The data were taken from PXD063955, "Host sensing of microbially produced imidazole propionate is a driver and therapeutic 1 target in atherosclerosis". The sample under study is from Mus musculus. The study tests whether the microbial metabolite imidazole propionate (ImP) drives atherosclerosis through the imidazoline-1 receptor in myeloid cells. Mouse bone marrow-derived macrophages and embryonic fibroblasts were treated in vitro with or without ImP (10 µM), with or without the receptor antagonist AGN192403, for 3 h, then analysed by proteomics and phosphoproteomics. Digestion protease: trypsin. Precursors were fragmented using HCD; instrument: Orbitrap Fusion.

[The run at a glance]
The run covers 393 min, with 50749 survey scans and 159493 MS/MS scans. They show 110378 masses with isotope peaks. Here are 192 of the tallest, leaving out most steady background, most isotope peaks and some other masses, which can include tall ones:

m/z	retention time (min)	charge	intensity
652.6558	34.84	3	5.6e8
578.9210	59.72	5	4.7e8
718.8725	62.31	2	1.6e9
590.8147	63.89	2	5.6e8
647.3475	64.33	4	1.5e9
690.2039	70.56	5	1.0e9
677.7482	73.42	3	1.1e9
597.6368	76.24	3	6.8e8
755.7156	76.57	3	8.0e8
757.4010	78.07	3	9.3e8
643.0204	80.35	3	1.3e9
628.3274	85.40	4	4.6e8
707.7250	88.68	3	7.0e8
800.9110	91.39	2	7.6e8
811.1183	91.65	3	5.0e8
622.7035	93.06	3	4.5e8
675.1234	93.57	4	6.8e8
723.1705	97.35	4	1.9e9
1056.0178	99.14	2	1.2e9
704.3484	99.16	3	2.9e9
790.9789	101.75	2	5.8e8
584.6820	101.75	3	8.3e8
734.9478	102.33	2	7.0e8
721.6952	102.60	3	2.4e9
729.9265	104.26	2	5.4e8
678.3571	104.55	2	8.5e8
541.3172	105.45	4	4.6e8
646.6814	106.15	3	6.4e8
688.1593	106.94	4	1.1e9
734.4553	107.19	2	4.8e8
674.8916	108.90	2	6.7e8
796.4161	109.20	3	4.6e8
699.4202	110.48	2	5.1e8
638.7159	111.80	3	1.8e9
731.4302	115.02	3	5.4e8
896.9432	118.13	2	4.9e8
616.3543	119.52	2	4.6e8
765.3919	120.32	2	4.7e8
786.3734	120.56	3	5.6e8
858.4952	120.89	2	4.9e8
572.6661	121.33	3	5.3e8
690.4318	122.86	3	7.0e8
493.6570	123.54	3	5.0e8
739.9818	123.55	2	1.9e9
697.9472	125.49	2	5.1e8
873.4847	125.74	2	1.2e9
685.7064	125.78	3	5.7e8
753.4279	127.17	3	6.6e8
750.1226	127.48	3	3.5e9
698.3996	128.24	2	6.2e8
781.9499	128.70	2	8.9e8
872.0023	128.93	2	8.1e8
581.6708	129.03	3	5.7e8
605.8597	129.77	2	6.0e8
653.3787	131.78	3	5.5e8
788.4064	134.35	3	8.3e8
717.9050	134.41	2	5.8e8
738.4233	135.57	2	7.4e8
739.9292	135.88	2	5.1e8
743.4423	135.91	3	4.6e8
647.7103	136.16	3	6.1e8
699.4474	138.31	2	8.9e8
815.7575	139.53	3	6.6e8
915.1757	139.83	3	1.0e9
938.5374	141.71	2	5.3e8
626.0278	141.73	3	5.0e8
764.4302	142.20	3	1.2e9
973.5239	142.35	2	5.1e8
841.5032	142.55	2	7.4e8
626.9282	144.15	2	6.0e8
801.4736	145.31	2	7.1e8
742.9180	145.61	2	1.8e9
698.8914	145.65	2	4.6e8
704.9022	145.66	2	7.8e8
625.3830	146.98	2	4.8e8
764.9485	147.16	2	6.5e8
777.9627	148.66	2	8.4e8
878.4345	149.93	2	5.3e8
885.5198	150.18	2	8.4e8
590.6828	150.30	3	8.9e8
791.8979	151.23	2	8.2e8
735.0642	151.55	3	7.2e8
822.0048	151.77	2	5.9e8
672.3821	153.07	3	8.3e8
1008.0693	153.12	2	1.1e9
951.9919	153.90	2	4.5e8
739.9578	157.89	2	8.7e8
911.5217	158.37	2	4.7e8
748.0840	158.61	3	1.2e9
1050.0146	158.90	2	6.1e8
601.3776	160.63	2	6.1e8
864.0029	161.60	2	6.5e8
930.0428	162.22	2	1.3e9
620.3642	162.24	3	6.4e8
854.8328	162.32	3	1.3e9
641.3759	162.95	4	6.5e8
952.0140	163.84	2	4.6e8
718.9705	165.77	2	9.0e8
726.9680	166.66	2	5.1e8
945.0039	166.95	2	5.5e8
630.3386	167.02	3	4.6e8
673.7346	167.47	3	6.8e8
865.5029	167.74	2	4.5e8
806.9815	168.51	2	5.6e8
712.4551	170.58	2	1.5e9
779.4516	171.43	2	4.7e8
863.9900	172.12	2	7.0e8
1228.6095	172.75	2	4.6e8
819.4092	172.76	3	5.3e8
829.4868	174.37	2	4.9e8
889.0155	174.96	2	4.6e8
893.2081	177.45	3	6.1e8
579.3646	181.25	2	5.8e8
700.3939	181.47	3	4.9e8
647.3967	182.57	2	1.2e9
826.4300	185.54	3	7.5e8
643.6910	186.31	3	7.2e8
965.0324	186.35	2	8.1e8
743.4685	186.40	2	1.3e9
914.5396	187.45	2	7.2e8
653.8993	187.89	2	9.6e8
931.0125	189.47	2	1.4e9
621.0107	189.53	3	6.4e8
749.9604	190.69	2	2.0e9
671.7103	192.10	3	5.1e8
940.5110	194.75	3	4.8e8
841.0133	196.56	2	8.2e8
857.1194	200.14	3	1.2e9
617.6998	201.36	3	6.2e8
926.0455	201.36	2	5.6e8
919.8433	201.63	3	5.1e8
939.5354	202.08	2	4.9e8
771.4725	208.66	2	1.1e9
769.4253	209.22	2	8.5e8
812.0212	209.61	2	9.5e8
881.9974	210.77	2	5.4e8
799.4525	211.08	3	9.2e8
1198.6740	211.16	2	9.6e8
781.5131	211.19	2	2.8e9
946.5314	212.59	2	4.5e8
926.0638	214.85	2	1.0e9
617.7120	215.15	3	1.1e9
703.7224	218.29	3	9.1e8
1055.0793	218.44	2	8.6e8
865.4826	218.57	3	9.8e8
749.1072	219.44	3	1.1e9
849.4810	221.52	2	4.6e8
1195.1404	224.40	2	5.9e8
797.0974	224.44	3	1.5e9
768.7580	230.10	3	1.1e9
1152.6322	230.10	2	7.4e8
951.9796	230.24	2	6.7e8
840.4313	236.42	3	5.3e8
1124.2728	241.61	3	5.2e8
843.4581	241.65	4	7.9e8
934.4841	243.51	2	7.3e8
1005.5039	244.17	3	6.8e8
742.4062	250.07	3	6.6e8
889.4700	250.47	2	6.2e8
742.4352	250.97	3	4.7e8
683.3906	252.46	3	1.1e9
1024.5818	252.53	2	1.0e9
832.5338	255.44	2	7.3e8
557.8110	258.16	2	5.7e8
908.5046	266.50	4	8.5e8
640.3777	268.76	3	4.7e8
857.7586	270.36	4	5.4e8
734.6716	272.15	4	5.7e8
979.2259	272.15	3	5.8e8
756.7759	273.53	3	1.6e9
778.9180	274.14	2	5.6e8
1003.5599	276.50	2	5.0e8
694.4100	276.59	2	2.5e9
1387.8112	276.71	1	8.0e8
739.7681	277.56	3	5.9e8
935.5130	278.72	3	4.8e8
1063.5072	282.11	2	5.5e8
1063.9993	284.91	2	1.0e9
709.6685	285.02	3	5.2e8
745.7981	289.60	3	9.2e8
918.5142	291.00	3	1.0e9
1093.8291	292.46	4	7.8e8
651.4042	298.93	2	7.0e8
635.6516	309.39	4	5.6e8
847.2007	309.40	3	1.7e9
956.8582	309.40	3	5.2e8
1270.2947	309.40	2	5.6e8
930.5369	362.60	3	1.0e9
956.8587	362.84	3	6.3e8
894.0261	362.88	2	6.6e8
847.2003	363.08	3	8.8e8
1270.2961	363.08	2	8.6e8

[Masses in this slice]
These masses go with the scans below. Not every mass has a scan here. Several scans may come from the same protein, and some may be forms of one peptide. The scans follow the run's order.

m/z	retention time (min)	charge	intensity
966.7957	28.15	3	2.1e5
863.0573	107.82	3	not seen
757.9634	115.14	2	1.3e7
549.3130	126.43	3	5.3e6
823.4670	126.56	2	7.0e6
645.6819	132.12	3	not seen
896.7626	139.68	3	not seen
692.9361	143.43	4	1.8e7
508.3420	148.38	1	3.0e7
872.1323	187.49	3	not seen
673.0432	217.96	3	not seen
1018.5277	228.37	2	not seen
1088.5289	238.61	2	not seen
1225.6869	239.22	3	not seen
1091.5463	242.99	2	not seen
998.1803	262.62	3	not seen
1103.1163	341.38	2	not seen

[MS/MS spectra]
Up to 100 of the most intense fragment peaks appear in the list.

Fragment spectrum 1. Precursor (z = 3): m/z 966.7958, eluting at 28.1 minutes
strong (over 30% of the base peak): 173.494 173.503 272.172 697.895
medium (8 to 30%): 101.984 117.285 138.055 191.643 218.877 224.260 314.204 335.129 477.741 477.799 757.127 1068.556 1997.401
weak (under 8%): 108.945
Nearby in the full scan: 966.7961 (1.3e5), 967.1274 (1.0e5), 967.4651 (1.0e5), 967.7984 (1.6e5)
Explained peaks: none
First choice: no peptide assigned

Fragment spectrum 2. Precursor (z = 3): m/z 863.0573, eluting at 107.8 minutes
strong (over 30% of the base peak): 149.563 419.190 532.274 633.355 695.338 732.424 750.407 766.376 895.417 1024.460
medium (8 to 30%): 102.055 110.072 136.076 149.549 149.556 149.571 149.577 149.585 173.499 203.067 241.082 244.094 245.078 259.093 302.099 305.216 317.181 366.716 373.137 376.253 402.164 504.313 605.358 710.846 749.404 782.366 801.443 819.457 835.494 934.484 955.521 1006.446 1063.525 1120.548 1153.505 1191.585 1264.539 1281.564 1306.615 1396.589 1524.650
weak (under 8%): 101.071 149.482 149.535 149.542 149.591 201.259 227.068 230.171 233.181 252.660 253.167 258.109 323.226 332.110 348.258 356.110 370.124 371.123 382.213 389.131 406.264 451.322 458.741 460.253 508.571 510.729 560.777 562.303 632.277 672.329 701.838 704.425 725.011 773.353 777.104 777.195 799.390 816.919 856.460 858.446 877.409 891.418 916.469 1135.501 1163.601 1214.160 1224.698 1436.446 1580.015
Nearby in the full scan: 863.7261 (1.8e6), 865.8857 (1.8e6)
Explained peaks: y3 +RED at 419.190, y4 +L at 532.274, y5 +Y at 695.338, y6 +A at 766.376, y7 +E at 895.417, y8 +E at 1024.460, y9 +E at 1153.505, y10 +Q at 1281.564, y11 +D at 1396.589, y13 +GA at 1524.650, b1 +[+304.2071]-A at 376.253, b2 +Q at 504.313, b3 +E at 633.355, b4 +V at 732.424, b5 +S at 819.457, b6 +D at 934.484, b7 +E at 1063.525, b8 +G at 1120.548, b9 +A at 1191.585, b10 +D at 1306.615, y2-H2O at 245.078, y3-NH3 at 402.164, y7-H2O at 877.409, y8-H2O at 1006.446, y9-H2O at 1135.501, y10-NH3 at 1264.539, y10-H2O++ at 632.277, b5-H2O at 801.443, b6-H2O at 916.469, a1 at 348.258, a3 at 605.358, a4 at 704.425, internal-SD at 203.067, internal-EE-H2O at 241.082, internal-DQ at 244.094, internal-QE at 258.109, internal-EE at 259.093, internal-DEG at 302.099, internal-SDE at 332.110, internal-DQE at 373.137, internal-SDEG at 389.131, internal-YLRE at 562.303, immonium Q at 101.071, immonium E at 102.055, immonium Y at 136.076, whole tag at 305.216
First choice: [+304.2071]-AQEVSDEGADQEEEAYLRED - 99%

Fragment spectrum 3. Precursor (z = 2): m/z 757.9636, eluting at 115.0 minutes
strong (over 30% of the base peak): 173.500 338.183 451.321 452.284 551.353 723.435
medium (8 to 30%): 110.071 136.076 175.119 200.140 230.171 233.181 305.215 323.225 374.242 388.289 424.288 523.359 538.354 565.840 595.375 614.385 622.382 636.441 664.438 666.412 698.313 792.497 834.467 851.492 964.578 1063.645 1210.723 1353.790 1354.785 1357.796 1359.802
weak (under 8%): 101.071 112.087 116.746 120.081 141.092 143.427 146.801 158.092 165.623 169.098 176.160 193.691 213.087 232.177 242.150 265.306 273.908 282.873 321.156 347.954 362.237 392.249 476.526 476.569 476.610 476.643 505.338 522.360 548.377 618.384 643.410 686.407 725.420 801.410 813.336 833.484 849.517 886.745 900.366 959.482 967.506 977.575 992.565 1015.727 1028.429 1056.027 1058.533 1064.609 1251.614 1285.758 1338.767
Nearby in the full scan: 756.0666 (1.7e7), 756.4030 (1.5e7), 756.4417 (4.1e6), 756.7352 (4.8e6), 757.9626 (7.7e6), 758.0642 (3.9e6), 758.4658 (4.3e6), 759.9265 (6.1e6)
Explained peaks: y1 +K[+304.2071] at 451.321, y2 +S at 538.354, y3 +G at 595.375, y4 +A at 666.412, y5 +G at 723.435, y6 +Q at 851.492, y7 +I at 964.578, y8 +V at 1063.645, b1 +[+304.2071]-F at 452.284, b2 +V at 551.353, b3 +I at 664.438, b4 +Q at 792.497, b5 +G at 849.517, b7 +AG at 977.575, b8 +S at 1064.609, y6-H2O at 833.484, y6-NH3 at 834.467, a1 at 424.288, a2 at 523.359, a3 at 636.441, immonium Q at 101.071, immonium F at 120.081, whole tag at 305.215
First choice: [+304.2071]-FVIQGAGSK[+304.2071] - 99%

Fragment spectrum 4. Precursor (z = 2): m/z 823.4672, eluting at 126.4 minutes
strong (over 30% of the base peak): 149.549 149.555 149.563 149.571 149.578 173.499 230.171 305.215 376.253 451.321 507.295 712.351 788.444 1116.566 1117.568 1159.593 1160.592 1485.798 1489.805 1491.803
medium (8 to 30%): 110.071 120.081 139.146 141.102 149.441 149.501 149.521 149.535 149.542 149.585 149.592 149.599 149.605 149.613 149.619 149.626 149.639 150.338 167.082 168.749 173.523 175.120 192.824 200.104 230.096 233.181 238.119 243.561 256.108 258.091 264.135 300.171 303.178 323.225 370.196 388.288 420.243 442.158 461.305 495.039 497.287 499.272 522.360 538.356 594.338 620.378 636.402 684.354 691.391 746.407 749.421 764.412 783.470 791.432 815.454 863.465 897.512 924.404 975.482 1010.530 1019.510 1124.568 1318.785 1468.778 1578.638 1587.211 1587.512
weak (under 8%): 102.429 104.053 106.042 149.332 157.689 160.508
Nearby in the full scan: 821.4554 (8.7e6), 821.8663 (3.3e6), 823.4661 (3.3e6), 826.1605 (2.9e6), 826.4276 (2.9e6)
Explained peaks: y1 +K[+304.2071] at 451.321, y2 +A at 522.360, y3 +N at 636.402, y4 +F at 783.470, y5 +N at 897.512, b1 +[+304.2071]-A at 376.253, b2 +M at 507.295, b3 +I at 620.378, b4 +E at 749.421, b5 +N at 863.465, b6 +F at 1010.530, b7 +N at 1124.568, immonium M at 104.053, immonium F at 120.081, whole tag at 305.215
First choice: [+304.2071]-AMIENFNAK[+304.2071] - 99%

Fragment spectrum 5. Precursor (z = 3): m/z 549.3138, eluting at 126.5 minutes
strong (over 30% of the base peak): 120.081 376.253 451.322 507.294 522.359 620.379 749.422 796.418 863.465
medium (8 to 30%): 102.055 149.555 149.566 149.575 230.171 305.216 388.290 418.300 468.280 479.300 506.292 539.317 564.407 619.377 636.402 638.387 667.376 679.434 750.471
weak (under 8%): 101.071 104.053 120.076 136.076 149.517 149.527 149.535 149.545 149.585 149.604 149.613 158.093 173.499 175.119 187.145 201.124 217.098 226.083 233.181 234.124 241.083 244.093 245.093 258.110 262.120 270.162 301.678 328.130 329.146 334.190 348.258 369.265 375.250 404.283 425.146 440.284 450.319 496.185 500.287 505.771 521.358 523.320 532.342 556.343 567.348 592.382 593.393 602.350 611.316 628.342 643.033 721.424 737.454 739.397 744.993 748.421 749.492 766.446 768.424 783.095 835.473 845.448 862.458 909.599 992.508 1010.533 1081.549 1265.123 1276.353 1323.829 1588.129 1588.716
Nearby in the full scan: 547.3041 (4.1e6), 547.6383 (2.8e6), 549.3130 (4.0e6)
Same neutral mass as scan 4, at another charge and at about the same time. The peaks in common include that scan's b2, b3, b4, b5, b6, y1, y2 and y3.
Explained peaks: y1 +K[+304.2071] at 451.322, y2 +A at 522.359, y3 +N at 636.402, b1 +[+304.2071]-A at 376.253, b2 +M at 507.294, b3 +I at 620.379, b4 +E at 749.422, b5 +N at 863.465, b6 +F at 1010.533, y3-NH3 at 619.377, y4-NH3 at 766.446, b5-H2O at 845.448, a1 at 348.258, a2 at 479.300, a3 at 592.382, a4 at 721.424, a5 at 835.473, internal-EN-H2O at 226.083, internal-NF-CO at 234.124, internal-EN at 244.093, internal-NF at 262.120, immonium E at 102.055, immonium M at 104.053, immonium F at 120.081, whole tag at 305.216
First choice: [+304.2071]-AMIENFNAK[+304.2071] - 99%

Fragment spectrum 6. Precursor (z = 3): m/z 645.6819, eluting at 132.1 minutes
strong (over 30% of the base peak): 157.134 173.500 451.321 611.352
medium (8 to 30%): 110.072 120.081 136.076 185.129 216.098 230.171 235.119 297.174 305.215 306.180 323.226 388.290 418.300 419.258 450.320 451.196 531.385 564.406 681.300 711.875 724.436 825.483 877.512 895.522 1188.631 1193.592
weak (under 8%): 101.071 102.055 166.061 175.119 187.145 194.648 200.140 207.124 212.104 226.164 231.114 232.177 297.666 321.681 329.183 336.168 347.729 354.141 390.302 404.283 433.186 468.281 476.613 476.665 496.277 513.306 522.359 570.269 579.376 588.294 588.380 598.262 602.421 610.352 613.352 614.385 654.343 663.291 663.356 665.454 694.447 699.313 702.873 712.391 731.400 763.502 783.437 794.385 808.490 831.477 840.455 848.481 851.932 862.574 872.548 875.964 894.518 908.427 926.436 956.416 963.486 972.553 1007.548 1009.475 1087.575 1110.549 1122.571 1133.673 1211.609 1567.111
Explained peaks: y1 +K[+304.2071] at 451.321, y1++ at 226.164, y2 +C[+57.0215] at 611.352, y2++ at 306.180, y3 +L at 724.436, y4 +T at 825.483, y5 +F at 972.553, y6 +D at 1087.575, y7 +T at 1188.631, y8++ +H at 663.356, y9++ +P at 711.875, y12++ +TNL at 875.964, b2 +AL at 185.129, b5 +TNL at 513.306, b6 +P at 610.352, b9 +HTD at 963.486, b10 +F at 1110.549, b11 +T at 1211.609, y2-NH3++ at 297.666, y9-H2O++ at 702.873, b5-NH3 at 496.277, b11-H2O at 1193.592, b12-NH3++ at 654.343, a2 at 157.134, internal-PH-CO at 207.124, internal-TN at 216.098, internal-PH at 235.119, internal-LTN at 329.183, internal-PHT at 336.168, internal-HTD at 354.141, internal-PHTD at 451.196, internal-PHTDF at 598.262, internal-PHTDFT at 699.313, immonium H at 110.072, immonium F at 120.081, whole tag at 305.215
First choice: ALTNLPHTDFTLC[+57.0215]K[+304.2071] - 99%

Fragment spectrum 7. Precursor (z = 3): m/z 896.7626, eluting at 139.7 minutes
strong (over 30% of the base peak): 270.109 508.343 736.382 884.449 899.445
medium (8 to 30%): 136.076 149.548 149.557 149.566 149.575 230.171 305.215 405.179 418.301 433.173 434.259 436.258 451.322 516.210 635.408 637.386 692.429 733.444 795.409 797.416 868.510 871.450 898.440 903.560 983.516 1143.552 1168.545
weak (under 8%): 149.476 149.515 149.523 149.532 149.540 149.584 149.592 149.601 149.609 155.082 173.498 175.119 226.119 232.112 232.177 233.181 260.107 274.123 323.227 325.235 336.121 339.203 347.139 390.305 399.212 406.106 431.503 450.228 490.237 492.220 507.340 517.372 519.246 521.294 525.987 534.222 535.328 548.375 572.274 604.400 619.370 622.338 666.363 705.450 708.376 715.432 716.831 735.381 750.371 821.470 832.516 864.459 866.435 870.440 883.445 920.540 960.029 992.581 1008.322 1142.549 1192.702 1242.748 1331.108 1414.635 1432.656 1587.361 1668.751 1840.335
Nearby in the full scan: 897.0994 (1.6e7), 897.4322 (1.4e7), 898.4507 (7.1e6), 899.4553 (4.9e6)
Explained peaks: y1 +K[+304.2071] at 451.322, y2 +G at 508.343, y3 +E at 637.386, y4 +C[+57.0215] at 797.416, y4++ at 399.212, y5 +S at 884.449, y6 +V at 983.516, y7 +C[+57.0215] at 1143.552, y7++ at 572.274, b1 +[+304.2071]-E at 434.259, b2 +S at 521.294, b3 +T at 622.338, b4 +N at 736.382, b5 +Y at 899.445, b8 +PGD at 1168.545, b10 +YT at 1432.656, y3-H2O at 619.370, y5-H2O at 866.435, b10-H2O at 1414.635, a5 at 871.450, internal-PG at 155.082, internal-C[+57.0215]V-CO at 232.112, internal-C[+57.0215]V at 260.107, internal-PGD at 270.109, internal-LC[+57.0215] at 274.123, internal-GDY at 336.121, internal-C[+57.0215]VS at 347.139, internal-YPGD at 433.173, internal-PGDYT at 534.222, immonium Y at 136.076, whole tag at 305.215
First choice: [+304.2071]-ESTNYPGDYTLC[+57.0215]VSC[+57.0215]EGK[+304.2071] - 99%

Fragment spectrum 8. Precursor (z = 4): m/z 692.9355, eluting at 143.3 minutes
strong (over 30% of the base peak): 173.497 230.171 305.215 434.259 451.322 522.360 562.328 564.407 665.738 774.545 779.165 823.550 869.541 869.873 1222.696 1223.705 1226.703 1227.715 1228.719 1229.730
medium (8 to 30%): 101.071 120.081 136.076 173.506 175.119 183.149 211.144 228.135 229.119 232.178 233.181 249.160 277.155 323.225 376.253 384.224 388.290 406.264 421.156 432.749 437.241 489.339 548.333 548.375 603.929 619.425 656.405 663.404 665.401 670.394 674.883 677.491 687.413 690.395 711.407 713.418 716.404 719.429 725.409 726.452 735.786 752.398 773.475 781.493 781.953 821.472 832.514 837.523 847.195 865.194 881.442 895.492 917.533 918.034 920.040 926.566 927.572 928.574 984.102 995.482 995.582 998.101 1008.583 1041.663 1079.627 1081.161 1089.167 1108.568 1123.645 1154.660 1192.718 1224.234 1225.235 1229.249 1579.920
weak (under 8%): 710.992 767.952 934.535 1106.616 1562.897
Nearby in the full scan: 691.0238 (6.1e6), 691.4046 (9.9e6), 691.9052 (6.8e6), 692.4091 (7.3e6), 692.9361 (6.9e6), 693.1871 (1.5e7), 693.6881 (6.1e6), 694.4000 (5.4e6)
Explained peaks: y1 +K[+304.2071] at 451.322, y2 +L at 564.407, y3 +I at 677.491, y4 +P at 774.545, y5++ +K[+304.2071] at 603.929, y7++ +TI at 710.992, y9++ +PQ at 823.550, y13++ at 1041.663, y15+++ +PR at 779.165, b1 +[+304.2071]-E at 434.259, b3 +PR at 687.413, b7 at 1123.645, b7++ at 562.328, b9++ +PQ at 674.883, b10++ +T at 725.409, b11 +I at 1562.897, b11++ at 781.953, b12++ +K[+304.2071] at 998.101, b12+++ at 665.738, b14+++ +PI at 735.786, b15+++ +L at 773.475, b3-NH3 at 670.394, b4-NH3++ at 384.224, b5-NH3++ at 432.749, b7-NH3 at 1106.616, b10-H2O++ at 716.404, a1 at 406.264, internal-PPLE at 437.241, internal-PRPPLE at 690.395, immonium Q at 101.071, whole tag at 305.215
First choice: [+304.2071]-EPRPPLEPQTIK[+304.2071]PILK[+304.2071] - 99%

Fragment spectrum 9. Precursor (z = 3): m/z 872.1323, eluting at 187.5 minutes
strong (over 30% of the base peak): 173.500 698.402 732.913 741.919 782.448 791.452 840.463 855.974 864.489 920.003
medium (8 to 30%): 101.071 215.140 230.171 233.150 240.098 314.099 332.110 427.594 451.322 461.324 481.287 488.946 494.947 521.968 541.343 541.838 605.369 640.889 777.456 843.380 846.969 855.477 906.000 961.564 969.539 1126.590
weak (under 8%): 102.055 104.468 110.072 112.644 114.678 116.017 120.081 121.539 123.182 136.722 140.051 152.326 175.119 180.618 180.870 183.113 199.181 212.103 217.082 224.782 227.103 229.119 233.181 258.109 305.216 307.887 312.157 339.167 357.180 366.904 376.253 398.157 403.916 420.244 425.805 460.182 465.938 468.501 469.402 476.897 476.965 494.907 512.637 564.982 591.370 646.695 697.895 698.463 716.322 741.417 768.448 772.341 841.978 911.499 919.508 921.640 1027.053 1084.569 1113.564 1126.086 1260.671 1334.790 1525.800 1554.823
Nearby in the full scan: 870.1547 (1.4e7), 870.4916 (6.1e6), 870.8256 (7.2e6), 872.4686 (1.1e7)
Explained peaks: y2 +LT at 233.150, b2++ +[+304.2071]-K[+304.2071]L at 425.805, b3 +A at 921.640, b3++ at 461.324, b4++ +C[+57.0215] at 541.343, b5++ +Q at 605.369, b6++ +A at 640.889, b7++ +D at 698.402, b8++ +S at 741.919, b9++ +V at 791.452, b10++ +E at 855.974, b11++ +Q at 920.003, b12++ +V at 969.539, b13++ +D at 1027.053, b14++ +D at 1084.569, y1-H2O at 102.055, y2-H2O at 215.140, b8-H2O++ at 732.913, b9-H2O++ at 782.448, b10-H2O++ at 846.969, b11-NH3++ at 911.499, b15-H2O++ at 1126.086, internal-DT at 217.082, internal-VE at 229.119, internal-EQ-H2O at 240.098, internal-EQ at 258.109, internal-DDT-H2O at 314.099, internal-DDT at 332.110, internal-VEQ-H2O at 339.167, internal-VEQ at 357.180, immonium Q at 101.071, whole tag at 305.216, b15-H2O++ M+1 at 1126.590
First choice: [+304.2071]-K[+304.2071]LAC[+57.0215]QADSVEQVDDTILT - 99%

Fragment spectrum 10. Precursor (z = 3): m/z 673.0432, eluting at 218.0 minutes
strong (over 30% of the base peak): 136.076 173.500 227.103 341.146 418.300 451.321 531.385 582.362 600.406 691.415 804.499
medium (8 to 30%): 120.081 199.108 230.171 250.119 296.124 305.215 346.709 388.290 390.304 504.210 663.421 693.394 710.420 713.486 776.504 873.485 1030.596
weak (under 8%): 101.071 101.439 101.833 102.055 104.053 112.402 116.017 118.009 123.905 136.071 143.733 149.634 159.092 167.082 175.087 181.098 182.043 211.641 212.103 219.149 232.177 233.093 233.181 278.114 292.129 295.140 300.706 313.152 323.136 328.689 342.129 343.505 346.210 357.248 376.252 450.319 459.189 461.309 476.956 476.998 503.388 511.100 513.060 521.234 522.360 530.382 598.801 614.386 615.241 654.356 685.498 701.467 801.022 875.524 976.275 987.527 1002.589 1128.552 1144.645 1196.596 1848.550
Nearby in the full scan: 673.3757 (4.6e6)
Explained peaks: y1 +K[+304.2071] at 451.321, y2 +M at 582.362, y3 +Q at 710.420, y4 +Y at 873.485, y5 +N at 987.527, b1 +[+304.2071]-L at 418.300, b2 +L at 531.385, b3 +C[+57.0215] at 691.415, b4 +L at 804.499, b6 +PE at 1030.596, b7 +N at 1144.645, y3-NH3 at 693.394, y7-NH3 at 1196.596, y7-NH3++ at 598.801, a1 at 390.304, a2 at 503.388, a3 at 663.421, a4 at 776.504, internal-PE-CO at 199.108, internal-PE at 227.103, internal-NY-CO at 250.119, internal-NY at 278.114, internal-YQ at 292.129, internal-PEN-H2O at 323.136, internal-PEN at 341.146, internal-PENY at 504.210, immonium Q at 101.071, immonium E at 102.055, immonium M at 104.053, immonium Y at 136.076, whole tag at 305.215
First choice: [+304.2071]-LLC[+57.0215]LPENYQMK[+304.2071] - 99%

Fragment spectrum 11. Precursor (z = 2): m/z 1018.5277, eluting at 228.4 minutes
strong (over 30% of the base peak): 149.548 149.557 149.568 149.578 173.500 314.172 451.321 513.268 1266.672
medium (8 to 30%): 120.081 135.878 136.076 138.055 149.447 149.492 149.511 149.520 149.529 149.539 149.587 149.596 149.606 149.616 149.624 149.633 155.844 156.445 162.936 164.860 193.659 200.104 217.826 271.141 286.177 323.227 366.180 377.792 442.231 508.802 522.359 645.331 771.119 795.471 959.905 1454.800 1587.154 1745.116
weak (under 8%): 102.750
Explained peaks: y1 +K[+304.2071] at 451.321, y2 +A at 522.359, y4 +C[+57.0215]I at 795.471, y9 at 1266.672, b3 +[+42.0106]-SAI at 314.172, b4 +Q at 442.231, b5 +A at 513.268, a3 at 286.177, internal-QAA at 271.141
First choice: [+42.0106]-SAIQAAWPSGTEC[+57.0215]IAK[+304.2071] - 90%

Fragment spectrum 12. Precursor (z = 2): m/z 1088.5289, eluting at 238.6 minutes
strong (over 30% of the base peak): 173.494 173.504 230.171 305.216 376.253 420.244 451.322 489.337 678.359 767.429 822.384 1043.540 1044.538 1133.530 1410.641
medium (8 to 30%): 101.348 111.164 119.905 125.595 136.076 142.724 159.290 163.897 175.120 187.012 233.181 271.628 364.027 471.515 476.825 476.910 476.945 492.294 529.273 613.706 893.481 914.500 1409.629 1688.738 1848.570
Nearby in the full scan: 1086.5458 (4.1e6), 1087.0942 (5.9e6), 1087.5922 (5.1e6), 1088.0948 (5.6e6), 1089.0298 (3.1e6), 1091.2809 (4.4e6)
Explained peaks: y1 +R at 175.120, y4 +LGF at 492.294, y6 +GE at 678.359, y10 at 1133.530, y12 +FE at 1409.629, b1 +[+304.2071]-A at 376.253, b2 +L at 489.337, b4 +YD at 767.429, b5 +F at 914.500, b6 +E at 1043.540, immonium Y at 136.076, whole tag at 305.216, b6 M+1 at 1044.538, y12 M+1 at 1410.641
First choice: [+304.2071]-ALYDFEPENDGELGFR - 99%

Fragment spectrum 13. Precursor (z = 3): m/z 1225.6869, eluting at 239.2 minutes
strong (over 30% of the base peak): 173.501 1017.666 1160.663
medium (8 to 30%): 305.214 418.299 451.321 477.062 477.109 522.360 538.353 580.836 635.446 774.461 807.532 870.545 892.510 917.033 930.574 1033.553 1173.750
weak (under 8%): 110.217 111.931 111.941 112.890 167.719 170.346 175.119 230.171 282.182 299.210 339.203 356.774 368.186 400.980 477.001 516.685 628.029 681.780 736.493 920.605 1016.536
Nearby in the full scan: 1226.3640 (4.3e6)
Explained peaks: y1 +K[+304.2071] at 451.321, y2 +A at 522.360, y3 +I at 635.446, y4 +T at 736.493, y5 +A at 807.532, y6 +L at 920.605, y7 +P at 1017.666, y9 +GV at 1173.750, b8 at 1160.663, b8++ at 580.836, internal-PLA at 282.182, whole tag at 305.214
First choice: [+304.2071]-RPSSSILDPPVSSGTASSSAQ[+0.9840]ALGVPLATIAK[+304.2071] - 45% or [+304.2071]-RPSSSILDPPVSSGTASSSAQALGVPLATIAK[+304.2071] picked at isotope +1 - 45%

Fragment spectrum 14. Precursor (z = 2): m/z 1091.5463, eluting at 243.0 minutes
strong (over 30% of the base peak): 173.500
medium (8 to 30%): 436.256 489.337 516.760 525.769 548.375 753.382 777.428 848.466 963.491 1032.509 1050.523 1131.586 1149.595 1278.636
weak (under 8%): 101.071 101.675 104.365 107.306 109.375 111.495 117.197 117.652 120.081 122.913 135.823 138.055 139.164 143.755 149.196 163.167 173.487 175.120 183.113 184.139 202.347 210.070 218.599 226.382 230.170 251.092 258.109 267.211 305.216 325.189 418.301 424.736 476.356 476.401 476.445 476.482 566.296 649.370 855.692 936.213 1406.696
Explained peaks: b1 +[+304.2071]-L at 418.301, b2 +A at 489.337, b3 +C[+57.0215] at 649.370, b4 +Q at 777.428, b5 +A at 848.466, b6 +D at 963.491, b7 +S at 1050.523, b8 +V at 1149.595, b9 +E at 1278.636, b10 +Q at 1406.696, b7-H2O at 1032.509, b8-H2O at 1131.586, immonium Q at 101.071, whole tag at 305.216
First choice: [+304.2071]-LAC[+57.0215]QADSVEQVDDTILT - 99%

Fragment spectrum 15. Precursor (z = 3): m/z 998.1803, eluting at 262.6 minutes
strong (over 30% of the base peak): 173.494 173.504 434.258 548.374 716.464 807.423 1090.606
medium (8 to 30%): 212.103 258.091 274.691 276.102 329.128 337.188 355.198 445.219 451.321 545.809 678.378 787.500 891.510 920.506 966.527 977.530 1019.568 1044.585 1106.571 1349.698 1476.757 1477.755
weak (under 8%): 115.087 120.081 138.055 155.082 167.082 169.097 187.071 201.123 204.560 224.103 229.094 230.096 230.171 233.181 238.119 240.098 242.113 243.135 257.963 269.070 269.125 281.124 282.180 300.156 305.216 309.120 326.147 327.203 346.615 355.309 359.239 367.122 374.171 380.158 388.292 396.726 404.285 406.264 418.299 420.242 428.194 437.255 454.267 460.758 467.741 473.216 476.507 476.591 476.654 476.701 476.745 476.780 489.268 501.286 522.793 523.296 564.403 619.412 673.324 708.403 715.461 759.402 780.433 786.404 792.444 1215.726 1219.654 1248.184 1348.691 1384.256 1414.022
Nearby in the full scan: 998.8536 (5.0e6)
Explained peaks: y1 +K[+304.2071] at 451.321, y2 +P at 548.374, y2++ at 274.691, y3 +A at 619.412, y4 +P at 716.464, y5 +A at 787.500, y7 +PC[+57.0215] at 1044.585, y7++ at 522.793, b1 +[+304.2071]-E at 434.258, b3 +PF at 678.378, b4 +E at 807.423, b5 +L at 920.506, b6 +G at 977.530, b7 +E at 1106.571, b8 +L at 1219.654, b9 +E at 1348.691, b10 +Q at 1476.757, a1 at 406.264, internal-NGG at 229.094, internal-PNG at 269.125, internal-ELG at 300.156, internal-PNGG at 326.147, internal-PC[+57.0215]A at 329.128, internal-APAP at 337.188, internal-PFE at 374.171, internal-PNGGF at 473.216, internal-PFELGE at 673.324, immonium F at 120.081, whole tag at 305.216, y7++ M+1 at 523.296, b9 M+1 at 1349.698, b10 M+1 at 1477.755
First choice: [+304.2071]-EPFELGELEQPNGGFPC[+57.0215]APAPK[+304.2071] - 99%

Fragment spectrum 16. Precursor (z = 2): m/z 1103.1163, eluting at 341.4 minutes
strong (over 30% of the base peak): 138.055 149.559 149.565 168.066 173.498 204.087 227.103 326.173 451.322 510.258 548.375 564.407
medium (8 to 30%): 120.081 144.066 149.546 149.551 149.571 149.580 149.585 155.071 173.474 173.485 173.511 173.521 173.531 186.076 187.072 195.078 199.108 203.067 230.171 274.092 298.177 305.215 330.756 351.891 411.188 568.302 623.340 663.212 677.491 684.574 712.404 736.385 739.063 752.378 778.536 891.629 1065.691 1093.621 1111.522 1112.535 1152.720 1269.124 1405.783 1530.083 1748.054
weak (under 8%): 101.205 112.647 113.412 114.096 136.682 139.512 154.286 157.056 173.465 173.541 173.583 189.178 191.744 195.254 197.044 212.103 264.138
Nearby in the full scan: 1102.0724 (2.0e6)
Explained peaks: y1 +K[+304.2071] at 451.322, y2 +L at 564.407, y3 +L at 677.491, y4 +T at 778.536, y5 +I at 891.629, y7 +SS at 1065.691, y8 +S at 1152.720, b4 at 411.188, b5 +V at 510.258, b6 +L at 623.340, b7 +E at 752.378, b3-H2O at 264.138, internal-PEV at 326.173, internal-PEVLE at 568.302, whole tag at 305.215
First choice: [+42.0106]-AAPEVLESDVSSSITLLK[+304.2071] - 99%

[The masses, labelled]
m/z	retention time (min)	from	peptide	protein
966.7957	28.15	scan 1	not assigned	-
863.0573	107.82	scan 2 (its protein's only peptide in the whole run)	[+304.2071]-AQEVSDEGADQEEEAYLRED	Diablo (rests on one peptide)
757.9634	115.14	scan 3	[+304.2071]-FVIQGAGSK[+304.2071]	Gcn1
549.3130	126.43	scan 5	[+304.2071]-AMIENFNAK[+304.2071]	Naa10
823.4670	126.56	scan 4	[+304.2071]-AMIENFNAK[+304.2071]	Naa10
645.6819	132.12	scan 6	ALTNLPHTDFTLC[+57.0215]K[+304.2071]	Eif3k
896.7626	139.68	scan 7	[+304.2071]-ESTNYPGDYTLC[+57.0215]VSC[+57.0215]EGK[+304.2071]	Csk
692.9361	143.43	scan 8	[+304.2071]-EPRPPLEPQTIK[+304.2071]PILK[+304.2071]	Gcn1
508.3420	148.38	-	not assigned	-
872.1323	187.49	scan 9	[+304.2071]-K[+304.2071]LAC[+57.0215]QADSVEQVDDTILT	Gcn1
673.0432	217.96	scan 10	[+304.2071]-LLC[+57.0215]LPENYQMK[+304.2071]	Naa10 (or a close relative)
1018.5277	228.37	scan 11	[+42.0106]-SAIQAAWPSGTEC[+57.0215]IAK[+304.2071]	Csk
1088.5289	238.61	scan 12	[+304.2071]-ALYDFEPENDGELGFR	Sh3gl1
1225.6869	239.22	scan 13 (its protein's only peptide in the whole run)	[+304.2071]-RPSSSILDPPVSSGTASSSAQ[+0.9840]ALGVPLATIAK[+304.2071] (uncertain)	Pyhin1 (rests on one peptide)
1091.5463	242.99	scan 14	[+304.2071]-LAC[+57.0215]QADSVEQVDDTILT	Gcn1
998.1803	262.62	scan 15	[+304.2071]-EPFELGELEQPNGGFPC[+57.0215]APAPK[+304.2071]	Sh3gl1
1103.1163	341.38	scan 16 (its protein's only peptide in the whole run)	[+42.0106]-AAPEVLESDVSSSITLLK[+304.2071]	Ngdn (rests on one peptide)

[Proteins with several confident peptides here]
- Scans 3, 8, 9 and 14: 4 peptides of Stalled ribosome sensor GCN1 (Gcn1, E9PVA8). These scans cover residues 2410-2418, 2580-2595 and 2654-2671 of its 2671 residues.
- Scans 4, 5 and 10: 2 peptides of N-alpha-acetyltransferase 10 (Naa10, Q9QY36). These scans cover residues 19-29 and 97-105 of its 235 residues. 1 of the peptides could also come from a close relative.
- Scans 7 and 11: 2 peptides of Tyrosine-protein kinase CSK (Csk, P41241). These scans cover residues 2-17 and 108-125 of its 450 residues.
- Scans 12 and 15: 2 peptides of Endophilin-A2 (Sh3gl1, Q62419). These scans cover residues 261-282 and 313-328 of its 368 residues.